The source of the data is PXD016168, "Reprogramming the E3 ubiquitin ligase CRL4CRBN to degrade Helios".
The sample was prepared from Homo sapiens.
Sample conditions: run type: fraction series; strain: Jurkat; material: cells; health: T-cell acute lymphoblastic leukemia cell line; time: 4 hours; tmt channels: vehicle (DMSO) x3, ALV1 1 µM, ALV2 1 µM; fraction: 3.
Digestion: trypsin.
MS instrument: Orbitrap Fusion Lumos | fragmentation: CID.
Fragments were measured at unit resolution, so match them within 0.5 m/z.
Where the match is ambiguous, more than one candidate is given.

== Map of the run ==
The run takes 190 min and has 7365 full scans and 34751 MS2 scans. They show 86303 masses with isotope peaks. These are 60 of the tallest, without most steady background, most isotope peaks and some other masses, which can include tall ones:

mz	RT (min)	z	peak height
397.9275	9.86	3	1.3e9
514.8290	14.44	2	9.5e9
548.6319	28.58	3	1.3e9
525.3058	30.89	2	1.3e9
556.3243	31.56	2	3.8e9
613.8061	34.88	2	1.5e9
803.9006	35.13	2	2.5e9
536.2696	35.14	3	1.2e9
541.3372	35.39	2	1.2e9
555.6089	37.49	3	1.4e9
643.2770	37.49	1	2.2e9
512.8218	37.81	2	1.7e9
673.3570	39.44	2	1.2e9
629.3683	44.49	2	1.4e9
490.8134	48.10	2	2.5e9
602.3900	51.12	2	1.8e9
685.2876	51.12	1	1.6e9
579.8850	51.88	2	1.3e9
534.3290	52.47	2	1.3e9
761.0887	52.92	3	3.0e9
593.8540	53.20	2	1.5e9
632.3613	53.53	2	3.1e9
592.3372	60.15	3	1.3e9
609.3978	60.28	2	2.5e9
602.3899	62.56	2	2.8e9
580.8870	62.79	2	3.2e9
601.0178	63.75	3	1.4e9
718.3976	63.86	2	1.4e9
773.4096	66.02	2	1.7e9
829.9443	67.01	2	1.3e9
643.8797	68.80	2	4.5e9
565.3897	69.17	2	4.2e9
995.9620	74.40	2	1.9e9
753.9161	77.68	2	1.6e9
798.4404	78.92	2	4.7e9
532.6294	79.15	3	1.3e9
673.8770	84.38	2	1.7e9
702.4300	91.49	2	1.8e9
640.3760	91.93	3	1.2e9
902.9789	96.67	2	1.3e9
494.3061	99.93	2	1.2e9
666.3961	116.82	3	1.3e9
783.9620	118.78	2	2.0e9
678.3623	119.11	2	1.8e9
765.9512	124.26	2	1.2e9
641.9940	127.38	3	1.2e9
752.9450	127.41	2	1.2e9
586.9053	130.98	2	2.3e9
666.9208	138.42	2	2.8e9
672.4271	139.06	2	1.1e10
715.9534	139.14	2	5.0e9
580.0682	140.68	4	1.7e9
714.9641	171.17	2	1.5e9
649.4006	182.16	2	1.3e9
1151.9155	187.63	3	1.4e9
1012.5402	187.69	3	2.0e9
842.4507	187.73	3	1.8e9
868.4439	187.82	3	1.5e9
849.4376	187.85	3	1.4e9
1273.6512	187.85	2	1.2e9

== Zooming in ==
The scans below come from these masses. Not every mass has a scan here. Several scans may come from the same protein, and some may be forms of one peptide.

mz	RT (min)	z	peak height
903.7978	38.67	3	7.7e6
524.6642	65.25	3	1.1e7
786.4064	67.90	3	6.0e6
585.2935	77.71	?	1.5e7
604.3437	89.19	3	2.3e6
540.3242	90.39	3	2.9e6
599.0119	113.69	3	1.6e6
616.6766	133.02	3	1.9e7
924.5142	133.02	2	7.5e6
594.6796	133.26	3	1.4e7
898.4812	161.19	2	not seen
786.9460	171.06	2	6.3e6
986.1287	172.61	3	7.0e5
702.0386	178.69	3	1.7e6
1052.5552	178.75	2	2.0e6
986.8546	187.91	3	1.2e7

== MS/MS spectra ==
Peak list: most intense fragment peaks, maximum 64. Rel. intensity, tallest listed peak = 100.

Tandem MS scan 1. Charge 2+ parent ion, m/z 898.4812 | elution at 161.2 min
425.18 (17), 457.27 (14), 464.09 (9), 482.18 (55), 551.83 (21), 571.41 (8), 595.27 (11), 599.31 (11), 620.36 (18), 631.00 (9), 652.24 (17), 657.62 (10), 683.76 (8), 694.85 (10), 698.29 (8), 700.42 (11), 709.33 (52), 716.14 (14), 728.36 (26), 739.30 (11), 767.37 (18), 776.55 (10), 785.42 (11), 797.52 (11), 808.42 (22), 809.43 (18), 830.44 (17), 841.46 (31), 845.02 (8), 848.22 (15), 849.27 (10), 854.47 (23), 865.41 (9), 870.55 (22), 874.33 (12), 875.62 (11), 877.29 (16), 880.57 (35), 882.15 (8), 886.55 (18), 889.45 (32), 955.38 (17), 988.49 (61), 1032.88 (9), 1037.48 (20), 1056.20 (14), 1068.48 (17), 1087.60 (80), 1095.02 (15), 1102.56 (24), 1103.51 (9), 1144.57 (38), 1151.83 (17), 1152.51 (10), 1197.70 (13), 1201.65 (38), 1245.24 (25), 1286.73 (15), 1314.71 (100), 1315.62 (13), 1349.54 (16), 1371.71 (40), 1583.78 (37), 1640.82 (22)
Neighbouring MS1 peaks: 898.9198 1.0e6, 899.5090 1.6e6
Labelled peaks: 425.18: y4, 482.18: y5, 595.27: y6, 652.24: y7, 709.33: y8, 808.42: y9, 955.38: y10, 1068.48: y11, 599.31: b5, 728.36: b6, 841.46: b7, 988.49: b8, 1087.60: b9, 1144.57: b10, 1201.65: b11, 1314.71: b12, 1371.71: b13, 1583.78: b15, 1640.82: b16, 464.09: y5-H2O, 571.41: a5, 700.42: a6, 1286.73: a12, 889.45: precursor-H2O++, 1315.62: b12 isotope
What it could be:
* [+229.1629]-AAGGIELFVGGIGPDGH - 99%
Protein: Glucosamine-6-phosphate deaminase 1 (GNPDA1, P46926)

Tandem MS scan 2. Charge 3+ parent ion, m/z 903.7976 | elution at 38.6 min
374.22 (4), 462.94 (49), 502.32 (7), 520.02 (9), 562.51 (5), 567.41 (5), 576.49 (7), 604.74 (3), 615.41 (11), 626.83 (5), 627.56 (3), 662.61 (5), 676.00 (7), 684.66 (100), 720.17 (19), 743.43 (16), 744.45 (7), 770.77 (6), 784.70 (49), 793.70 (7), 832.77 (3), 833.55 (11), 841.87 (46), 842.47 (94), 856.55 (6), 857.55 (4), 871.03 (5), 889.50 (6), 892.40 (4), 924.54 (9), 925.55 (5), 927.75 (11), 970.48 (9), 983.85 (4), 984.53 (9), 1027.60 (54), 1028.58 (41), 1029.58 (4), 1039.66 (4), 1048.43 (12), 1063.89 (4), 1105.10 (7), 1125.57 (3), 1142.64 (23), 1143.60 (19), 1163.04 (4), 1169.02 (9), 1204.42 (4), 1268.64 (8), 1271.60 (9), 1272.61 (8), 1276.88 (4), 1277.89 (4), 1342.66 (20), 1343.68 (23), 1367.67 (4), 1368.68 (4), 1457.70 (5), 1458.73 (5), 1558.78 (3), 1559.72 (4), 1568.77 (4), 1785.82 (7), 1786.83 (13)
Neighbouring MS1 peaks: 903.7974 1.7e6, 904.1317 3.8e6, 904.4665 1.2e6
Labelled peaks: 374.22: y3, 502.32: y4, 615.41: y5, 743.43: y6, 856.55: y7, 970.48: y8, 1027.60: y9, 1142.64: y10, 1271.60: y11, 1342.66: y12, 1457.70: y13, 1558.78: y14, 1785.82: y16, 1163.04: y21++, 924.54: b6, 462.94: b6++, 520.02: b7++, 576.49: b8++, 626.83: b9++, 1367.67: b10, 684.66: b10++, 720.17: b11++, 784.70: b12++, 841.87: b13++, 927.75: b15++, 1048.43: b17++, 1169.02: b19++, 1204.42: b20++, 1268.64: b21++, 1125.57: y10-NH3, 567.41: b3-NH3, 744.45: y6 isotope, 857.55: y7 isotope, 925.55: b6 isotope, 1028.58: y9 isotope, 1143.60: y10 isotope, 1272.61: y11 isotope, 1368.68: b10 isotope, 1458.73: y13 isotope, 1559.72: y14 isotope
What it could be:
* [+229.1629]-RPTPQDNLTDAEN[+0.9840]GNIQLQAQR - 99%
Protein: Isoform 4 of E3 ubiquitin-protein ligase NEDD4 (NEDD4, P46934-4) (or a close relative)

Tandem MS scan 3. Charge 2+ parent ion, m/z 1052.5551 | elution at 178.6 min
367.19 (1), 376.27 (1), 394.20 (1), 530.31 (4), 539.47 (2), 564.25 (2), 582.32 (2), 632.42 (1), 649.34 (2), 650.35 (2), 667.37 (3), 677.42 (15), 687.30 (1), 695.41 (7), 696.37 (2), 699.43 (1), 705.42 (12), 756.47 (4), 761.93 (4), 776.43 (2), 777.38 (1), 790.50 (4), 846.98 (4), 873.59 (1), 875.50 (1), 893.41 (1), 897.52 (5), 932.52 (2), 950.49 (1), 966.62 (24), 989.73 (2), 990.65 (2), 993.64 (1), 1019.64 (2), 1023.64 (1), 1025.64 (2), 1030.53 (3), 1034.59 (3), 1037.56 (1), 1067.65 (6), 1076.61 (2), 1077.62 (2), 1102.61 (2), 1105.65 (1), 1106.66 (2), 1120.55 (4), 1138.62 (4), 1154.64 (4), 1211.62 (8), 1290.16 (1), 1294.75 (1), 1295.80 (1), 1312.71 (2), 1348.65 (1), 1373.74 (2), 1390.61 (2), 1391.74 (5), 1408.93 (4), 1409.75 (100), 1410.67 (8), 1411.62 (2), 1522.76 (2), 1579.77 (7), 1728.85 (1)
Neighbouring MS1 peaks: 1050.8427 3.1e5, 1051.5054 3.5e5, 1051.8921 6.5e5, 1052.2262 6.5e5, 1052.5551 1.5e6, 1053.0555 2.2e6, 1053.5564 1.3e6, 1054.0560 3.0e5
Labelled peaks: 376.27: y1, 699.43: y3, 756.47: y4, 966.62: y6, 1067.65: y7, 1154.64: y8, 1211.62: y9, 1312.71: y10, 1409.75: y11, 705.42: y11++, 1522.76: y12, 761.93: y12++, 1579.77: y13, 790.50: y13++, 846.98: y14++, 897.52: y15++, 695.41: b6, 950.49: b9, 1037.56: b10, 1138.62: b11, 1728.85: b16, 1391.74: y11-H2O, 677.42: b6-H2O, 1120.55: b11-H2O, 667.37: a6, 696.37: b6 isotope, 1410.67: y11 isotope
What it could be:
* YFTLGLPTGSTPLGC[+57.0215]YK[+229.1629] - 99%
Protein: Glucosamine-6-phosphate deaminase 1 (GNPDA1, P46926) (or a close relative)

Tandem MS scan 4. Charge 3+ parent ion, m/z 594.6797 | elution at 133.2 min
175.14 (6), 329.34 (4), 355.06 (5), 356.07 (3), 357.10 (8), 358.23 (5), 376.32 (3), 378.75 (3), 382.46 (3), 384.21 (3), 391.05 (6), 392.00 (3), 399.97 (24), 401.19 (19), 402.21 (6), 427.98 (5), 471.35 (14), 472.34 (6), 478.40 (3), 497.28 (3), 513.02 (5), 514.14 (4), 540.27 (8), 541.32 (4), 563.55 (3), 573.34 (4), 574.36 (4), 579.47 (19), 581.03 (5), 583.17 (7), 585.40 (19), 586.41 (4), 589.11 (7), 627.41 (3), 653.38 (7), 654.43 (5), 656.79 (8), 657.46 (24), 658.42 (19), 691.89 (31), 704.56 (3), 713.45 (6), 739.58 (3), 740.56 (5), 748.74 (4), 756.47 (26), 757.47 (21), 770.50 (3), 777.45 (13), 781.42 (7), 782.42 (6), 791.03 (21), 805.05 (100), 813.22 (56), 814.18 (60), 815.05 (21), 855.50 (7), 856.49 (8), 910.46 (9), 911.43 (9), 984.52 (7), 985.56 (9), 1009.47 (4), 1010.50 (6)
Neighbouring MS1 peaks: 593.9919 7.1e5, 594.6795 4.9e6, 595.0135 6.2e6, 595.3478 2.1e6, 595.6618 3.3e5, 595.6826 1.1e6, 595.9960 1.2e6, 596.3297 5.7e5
Labelled peaks: 175.14: y1, 399.97: y6++, 563.55: y9++, 656.79: y10++, 471.35: b3, 657.46: b4, 756.47: b5, 855.50: b6, 984.52: b7, 691.89: b10++, 384.21: y3-NH3, 540.27: y4-NH3, 653.38: y5-NH3, 910.46: y7-NH3, 472.34: b3 isotope, 541.32: y4-NH3 isotope
What it could be:
* [+229.1629]-GALWVVEQLRPER - 99%
Protein: Endonuclease G, mitochondrial (ENDOG, Q14249)

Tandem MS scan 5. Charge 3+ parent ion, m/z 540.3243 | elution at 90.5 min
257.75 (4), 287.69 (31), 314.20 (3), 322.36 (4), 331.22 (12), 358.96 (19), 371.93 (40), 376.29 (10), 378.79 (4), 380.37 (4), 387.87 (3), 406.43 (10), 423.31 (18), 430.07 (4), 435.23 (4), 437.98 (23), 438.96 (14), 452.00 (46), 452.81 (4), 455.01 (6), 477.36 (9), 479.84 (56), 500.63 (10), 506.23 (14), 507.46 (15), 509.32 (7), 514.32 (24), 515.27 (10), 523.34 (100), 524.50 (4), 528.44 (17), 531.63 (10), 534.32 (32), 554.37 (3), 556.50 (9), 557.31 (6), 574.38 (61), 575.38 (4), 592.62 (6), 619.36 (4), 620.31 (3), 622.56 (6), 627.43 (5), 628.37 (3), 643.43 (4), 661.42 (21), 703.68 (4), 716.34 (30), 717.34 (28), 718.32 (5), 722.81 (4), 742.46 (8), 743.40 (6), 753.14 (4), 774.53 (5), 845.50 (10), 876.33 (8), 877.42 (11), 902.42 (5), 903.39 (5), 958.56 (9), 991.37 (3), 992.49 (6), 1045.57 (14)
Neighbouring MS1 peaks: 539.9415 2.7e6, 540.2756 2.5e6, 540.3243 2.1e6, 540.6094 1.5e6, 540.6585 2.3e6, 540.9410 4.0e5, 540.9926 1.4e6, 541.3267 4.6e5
Labelled peaks: 376.29: y1, 477.36: y2, 574.38: y3, 287.69: y3++, 661.42: y4, 331.22: y4++, 774.53: y5, 387.87: y5++, 452.00: y6++, 554.37: b3, 845.50: b5, 423.31: b5++, 958.56: b6, 479.84: b6++, 1045.57: b7, 523.34: b7++, 643.43: y4-H2O, 378.79: y5-H2O++, 514.32: b7-H2O++, 534.32: precursor-H2O+++, 575.38: y3 isotope
What it could be:
* [+229.1629]-IPNYQLSPTK[+229.1629] - 99%
Protein: Nibrin (NBN, O60934)

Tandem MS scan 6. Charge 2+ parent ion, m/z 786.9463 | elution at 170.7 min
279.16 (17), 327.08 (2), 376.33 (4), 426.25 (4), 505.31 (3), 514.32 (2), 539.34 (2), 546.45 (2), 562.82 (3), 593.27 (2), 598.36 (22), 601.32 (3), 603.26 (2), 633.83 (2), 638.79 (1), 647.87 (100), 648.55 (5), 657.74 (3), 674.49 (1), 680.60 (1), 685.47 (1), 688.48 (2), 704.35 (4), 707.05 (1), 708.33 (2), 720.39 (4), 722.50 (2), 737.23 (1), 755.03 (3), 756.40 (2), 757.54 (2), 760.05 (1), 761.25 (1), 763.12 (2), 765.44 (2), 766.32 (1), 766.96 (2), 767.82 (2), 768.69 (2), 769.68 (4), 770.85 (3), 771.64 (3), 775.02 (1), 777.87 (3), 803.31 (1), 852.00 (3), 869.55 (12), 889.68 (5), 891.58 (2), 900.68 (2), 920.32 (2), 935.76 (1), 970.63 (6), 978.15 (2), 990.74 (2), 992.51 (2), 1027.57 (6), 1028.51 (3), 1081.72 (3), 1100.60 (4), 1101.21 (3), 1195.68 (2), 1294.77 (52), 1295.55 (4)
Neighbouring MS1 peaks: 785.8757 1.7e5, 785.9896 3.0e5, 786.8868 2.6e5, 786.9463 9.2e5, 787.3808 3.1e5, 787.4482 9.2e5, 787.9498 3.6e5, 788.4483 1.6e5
Labelled peaks: 279.16: y2, 704.35: y7, 869.55: b6, 970.63: b7, 1027.57: b8, 1294.77: b11, 777.87: precursor-H2O++, 1028.51: b8 isotope
What it could be:
* [+229.1629]-LENVAITGPAVPY - 99%
Protein: Isoform 4 of E3 ubiquitin-protein ligase NEDD4 (NEDD4, P46934-4) (or a close relative)

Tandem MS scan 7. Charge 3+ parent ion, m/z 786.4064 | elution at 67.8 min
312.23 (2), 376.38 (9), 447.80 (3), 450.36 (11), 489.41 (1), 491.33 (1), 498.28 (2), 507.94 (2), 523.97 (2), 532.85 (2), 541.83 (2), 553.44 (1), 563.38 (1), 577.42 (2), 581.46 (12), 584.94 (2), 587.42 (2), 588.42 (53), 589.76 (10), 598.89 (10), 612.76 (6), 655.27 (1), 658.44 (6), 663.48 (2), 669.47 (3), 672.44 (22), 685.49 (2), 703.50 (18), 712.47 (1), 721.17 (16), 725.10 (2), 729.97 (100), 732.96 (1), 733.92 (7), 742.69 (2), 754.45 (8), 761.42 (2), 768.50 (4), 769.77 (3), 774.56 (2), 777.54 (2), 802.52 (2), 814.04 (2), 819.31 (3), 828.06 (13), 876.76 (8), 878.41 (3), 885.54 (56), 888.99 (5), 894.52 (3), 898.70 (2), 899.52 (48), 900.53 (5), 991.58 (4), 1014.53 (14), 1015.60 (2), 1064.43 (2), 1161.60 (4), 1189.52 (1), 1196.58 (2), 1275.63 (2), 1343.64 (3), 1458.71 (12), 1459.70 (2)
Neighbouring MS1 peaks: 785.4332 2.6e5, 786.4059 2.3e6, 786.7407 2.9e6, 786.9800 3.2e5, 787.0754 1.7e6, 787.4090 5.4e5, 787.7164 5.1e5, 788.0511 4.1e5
Labelled peaks: 376.38: y1, 588.42: y3, 703.50: y4, 802.52: y5, 899.52: y6, 450.36: y6++, 1014.53: y7, 1161.60: y8, 1275.63: y9, 888.99: y14++, 894.52: b6, 447.80: b6++, 498.28: b7++, 598.89: b9++, 1343.64: b10, 1458.71: b11, 729.97: b11++, 828.06: b13++, 885.54: b14++, 991.58: b16++, 589.76: b9-H2O++, 663.48: b10-H2O++, 721.17: b11-H2O++, 876.76: b14-H2O++, 581.46: y8++ or b3, 672.44: b10++ or y16+++, 900.53: y6 isotope, 1015.60: y7 isotope, 1459.70: b11 isotope
What it could be:
* [+229.1629]-ITHPTDTSNFDPVDPDK[+229.1629] - 99%
Protein: Serine/threonine-protein kinase LATS1 (LATS1, O95835)

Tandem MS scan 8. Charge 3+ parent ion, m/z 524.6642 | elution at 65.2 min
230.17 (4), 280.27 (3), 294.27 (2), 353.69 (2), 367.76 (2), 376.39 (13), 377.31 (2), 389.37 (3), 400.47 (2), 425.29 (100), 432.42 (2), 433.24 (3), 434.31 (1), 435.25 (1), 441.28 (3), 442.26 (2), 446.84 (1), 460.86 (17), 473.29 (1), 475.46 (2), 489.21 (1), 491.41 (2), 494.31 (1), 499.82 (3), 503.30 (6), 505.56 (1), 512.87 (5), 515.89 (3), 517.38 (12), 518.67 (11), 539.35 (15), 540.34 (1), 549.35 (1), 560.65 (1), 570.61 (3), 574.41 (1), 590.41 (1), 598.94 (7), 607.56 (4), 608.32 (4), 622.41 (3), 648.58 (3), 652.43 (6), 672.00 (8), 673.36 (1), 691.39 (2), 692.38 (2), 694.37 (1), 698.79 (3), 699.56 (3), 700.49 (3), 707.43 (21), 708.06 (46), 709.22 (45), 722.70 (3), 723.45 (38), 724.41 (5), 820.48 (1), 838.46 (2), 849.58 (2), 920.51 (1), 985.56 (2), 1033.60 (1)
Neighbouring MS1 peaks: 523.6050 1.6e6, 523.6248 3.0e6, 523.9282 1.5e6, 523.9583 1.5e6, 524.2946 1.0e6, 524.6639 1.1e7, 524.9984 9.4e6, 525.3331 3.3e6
Labelled peaks: 376.39: y1, 539.35: y2, 652.43: y3, 723.45: y4, 425.29: b3++, 460.86: b4++, 517.38: b5++, 598.94: b6++, 518.67: precursor-H2O+++, 377.31: y1 isotope, 540.34: y2 isotope, 724.41: y4 isotope
What it could be:
* [+229.1629]-K[+229.1629]FDAIYK[+229.1629] - 99%
Protein: Nucleolar MIF4G domain-containing protein 1 (NOM1, Q5C9Z4)

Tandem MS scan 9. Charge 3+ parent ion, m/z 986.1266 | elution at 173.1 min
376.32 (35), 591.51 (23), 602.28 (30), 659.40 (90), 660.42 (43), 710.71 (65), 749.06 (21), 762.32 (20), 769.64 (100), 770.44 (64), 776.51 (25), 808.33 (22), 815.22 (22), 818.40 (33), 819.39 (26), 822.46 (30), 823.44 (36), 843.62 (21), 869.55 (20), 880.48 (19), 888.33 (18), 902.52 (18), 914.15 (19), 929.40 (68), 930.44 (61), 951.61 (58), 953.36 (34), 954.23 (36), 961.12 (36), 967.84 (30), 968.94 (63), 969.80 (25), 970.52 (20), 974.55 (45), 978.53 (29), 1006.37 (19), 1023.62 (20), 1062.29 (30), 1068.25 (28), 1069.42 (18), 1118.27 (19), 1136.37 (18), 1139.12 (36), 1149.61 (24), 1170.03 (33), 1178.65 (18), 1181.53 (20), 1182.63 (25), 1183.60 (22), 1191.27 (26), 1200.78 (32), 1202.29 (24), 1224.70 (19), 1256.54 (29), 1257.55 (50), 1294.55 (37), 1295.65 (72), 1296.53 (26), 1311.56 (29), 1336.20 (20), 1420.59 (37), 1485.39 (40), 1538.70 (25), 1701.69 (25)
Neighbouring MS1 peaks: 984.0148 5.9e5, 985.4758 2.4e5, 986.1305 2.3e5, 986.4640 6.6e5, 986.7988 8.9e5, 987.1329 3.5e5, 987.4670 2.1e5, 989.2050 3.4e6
Labelled peaks: 376.32: y1, 602.28: y3, 659.40: y4, 822.46: y5, 1256.54: y9, 710.71: y10++, 888.33: y13++, 1170.03: y18++, 818.40: b5, 1181.53: b8, 1294.55: b9, 769.64: b11++, 1068.25: b16++, 1149.61: b17++, 591.51: b8++ or y8-H2O++, 660.42: y4 isotope
What it could be:
* [+229.1629]-C[+57.0215]VEEAYSLLNEYGDDM[+15.9949]YGPEK[+229.1629] - 99%
Protein: THUMP domain-containing protein 1 (THUMPD1, Q9NXG2)

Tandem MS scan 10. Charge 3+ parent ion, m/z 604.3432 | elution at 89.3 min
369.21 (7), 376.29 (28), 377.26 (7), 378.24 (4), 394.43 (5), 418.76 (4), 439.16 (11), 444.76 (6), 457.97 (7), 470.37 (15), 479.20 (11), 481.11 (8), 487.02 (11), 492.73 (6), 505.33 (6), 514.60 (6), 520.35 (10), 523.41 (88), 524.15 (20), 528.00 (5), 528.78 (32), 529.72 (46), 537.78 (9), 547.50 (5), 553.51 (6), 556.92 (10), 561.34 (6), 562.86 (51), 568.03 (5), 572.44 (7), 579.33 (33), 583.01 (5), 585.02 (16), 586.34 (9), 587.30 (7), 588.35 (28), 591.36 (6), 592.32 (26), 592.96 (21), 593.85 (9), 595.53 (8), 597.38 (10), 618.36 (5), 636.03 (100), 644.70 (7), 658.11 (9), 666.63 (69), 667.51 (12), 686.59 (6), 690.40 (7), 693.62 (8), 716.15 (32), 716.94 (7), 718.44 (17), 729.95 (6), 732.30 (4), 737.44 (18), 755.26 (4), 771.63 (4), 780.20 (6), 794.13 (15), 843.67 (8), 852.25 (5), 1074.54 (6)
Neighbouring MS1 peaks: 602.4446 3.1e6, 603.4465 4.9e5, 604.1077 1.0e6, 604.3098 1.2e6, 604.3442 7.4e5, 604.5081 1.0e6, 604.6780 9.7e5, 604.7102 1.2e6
Labelled peaks: 376.29: y1, 523.41: y2, 737.44: y4, 418.76: y5++, 561.34: y8++, 690.40: b4, 1074.54: b8, 537.78: b8++, 588.35: b9++, 718.44: b11++, 505.33: y2-H2O, 528.78: b8-H2O++, 579.33: b9-H2O++, 636.03: b10-H2O++, 377.26: y1 isotope
What it could be:
* [+229.1629]-AFQNPSTVTLM[+15.9949]K[+229.1629] - 99%
Protein: Kinesin-like protein KIF18A (KIF18A, Q8NI77)

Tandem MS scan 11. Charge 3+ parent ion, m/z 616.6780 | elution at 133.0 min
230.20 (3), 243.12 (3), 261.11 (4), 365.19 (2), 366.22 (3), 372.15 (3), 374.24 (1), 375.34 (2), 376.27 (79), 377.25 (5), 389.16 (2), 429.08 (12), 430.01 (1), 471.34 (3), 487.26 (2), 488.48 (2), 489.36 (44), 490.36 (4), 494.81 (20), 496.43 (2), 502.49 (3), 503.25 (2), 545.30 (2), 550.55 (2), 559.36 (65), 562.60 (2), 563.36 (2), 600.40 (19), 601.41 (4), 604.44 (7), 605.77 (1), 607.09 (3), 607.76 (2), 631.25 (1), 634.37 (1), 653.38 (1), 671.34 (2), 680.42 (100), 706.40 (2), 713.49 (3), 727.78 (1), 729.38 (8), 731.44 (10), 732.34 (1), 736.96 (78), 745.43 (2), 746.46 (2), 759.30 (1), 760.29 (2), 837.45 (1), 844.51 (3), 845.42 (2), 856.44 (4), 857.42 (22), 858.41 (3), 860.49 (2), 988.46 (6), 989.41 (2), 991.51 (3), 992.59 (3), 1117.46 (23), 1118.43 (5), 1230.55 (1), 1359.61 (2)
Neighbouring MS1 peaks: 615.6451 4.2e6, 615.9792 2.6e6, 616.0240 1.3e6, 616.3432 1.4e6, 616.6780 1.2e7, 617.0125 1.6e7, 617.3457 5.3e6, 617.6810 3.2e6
Labelled peaks: 376.27: y1, 489.36: y2, 731.44: y4, 366.22: y4++, 860.49: y5, 991.51: y6, 487.26: b2, 729.38: b4, 857.42: b5, 429.08: b5++, 988.46: b6, 494.81: b6++, 1117.46: b7, 559.36: b7++, 1359.61: b9, 680.42: b9++, 736.96: b10++, 471.34: y2-H2O, 713.49: y4-H2O, 600.40: b3 or y3-H2O, 377.25: y1 isotope, 490.36: y2 isotope, 732.34: y4 isotope, 858.41: b5 isotope, 989.41: b6 isotope, 1118.43: b7 isotope
What it could be:
* [+229.1629]-QELEQMEIELK[+229.1629] - 99%
Protein: Girdin (CCDC88A, Q3V6T2)

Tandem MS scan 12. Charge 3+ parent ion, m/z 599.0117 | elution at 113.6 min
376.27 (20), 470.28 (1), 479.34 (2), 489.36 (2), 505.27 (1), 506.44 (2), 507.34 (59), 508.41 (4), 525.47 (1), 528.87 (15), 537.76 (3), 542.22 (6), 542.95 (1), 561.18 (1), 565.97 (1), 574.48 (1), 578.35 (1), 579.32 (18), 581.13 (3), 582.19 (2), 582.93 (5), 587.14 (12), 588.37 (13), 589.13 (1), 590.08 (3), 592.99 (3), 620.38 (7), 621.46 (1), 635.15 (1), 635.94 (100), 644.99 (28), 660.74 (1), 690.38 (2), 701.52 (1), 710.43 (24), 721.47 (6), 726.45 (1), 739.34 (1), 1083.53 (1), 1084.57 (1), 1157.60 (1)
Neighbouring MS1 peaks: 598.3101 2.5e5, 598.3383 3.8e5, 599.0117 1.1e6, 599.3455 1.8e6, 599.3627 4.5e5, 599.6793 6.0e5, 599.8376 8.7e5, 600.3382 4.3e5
Relative to scan 10, this peptide measures about 15.99 Da lighter. Recurring here: that scan's b8++, b9++ and y1. Shifted by that mass, divided by the ion's charge: scan 10's b11++ to 710.43, y2 to 507.34, y4 to 721.47.
Labelled peaks: 376.27: y1, 507.34: y2, 620.38: y3, 721.47: y4, 537.76: b8++, 588.37: b9++, 644.99: b10++, 710.43: b11++, 479.34: b7-H2O++, 528.87: b8-H2O++, 579.32: b9-H2O++, 635.94: b10-H2O++, 592.99: precursor-H2O+++, 508.41: y2 isotope, 621.46: y3 isotope
What it could be:
* [+229.1629]-AFQNPSTVTLMK[+229.1629] - 99%
Protein: Kinesin-like protein KIF18A (KIF18A, Q8NI77)

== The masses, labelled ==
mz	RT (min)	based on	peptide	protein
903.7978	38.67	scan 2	[+229.1629]-RPTPQDNLTDAEN[+0.9840]GNIQLQAQR	NEDD4 (or a close relative)
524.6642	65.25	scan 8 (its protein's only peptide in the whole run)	[+229.1629]-K[+229.1629]FDAIYK[+229.1629]	NOM1 (rests on one peptide)
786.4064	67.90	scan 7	[+229.1629]-ITHPTDTSNFDPVDPDK[+229.1629]	LATS1
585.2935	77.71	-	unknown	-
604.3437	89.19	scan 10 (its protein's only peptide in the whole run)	[+229.1629]-AFQNPSTVTLM[+15.9949]K[+229.1629]	KIF18A (rests on one peptide)
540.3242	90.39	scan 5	[+229.1629]-IPNYQLSPTK[+229.1629]	NBN
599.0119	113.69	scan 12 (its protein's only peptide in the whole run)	[+229.1629]-AFQNPSTVTLMK[+229.1629]	KIF18A (rests on one peptide)
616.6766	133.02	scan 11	[+229.1629]-QELEQMEIELK[+229.1629]	CCDC88A
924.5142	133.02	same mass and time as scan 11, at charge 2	[+229.1629]-QELEQMEIELK[+229.1629]	CCDC88A
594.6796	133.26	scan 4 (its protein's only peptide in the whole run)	[+229.1629]-GALWVVEQLRPER	ENDOG (rests on one peptide)
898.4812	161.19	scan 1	[+229.1629]-AAGGIELFVGGIGPDGH	GNPDA1
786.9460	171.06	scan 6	[+229.1629]-LENVAITGPAVPY	NEDD4 (or a close relative)
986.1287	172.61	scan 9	[+229.1629]-C[+57.0215]VEEAYSLLNEYGDDM[+15.9949]YGPEK[+229.1629]	THUMPD1
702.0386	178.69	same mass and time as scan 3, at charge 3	YFTLGLPTGSTPLGC[+57.0215]YK[+229.1629]	GNPDA1 (or a close relative)
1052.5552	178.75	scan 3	YFTLGLPTGSTPLGC[+57.0215]YK[+229.1629]	GNPDA1 (or a close relative)
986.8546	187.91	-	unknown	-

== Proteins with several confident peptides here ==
- Scans 1 and 3: 2 peptides of Glucosamine-6-phosphate deaminase 1 (GNPDA1, P46926). These scans cover residues 34-50 and 127-143 of its 289 residues. 1 of the peptides could also come from a close relative.
- Scans 2 and 6: 2 peptides of Isoform 4 of E3 ubiquitin-protein ligase NEDD4 (NEDD4, P46934-4). These scans cover residues 221-242 and 506-518 of its 900 residues. Each could also come from a close relative.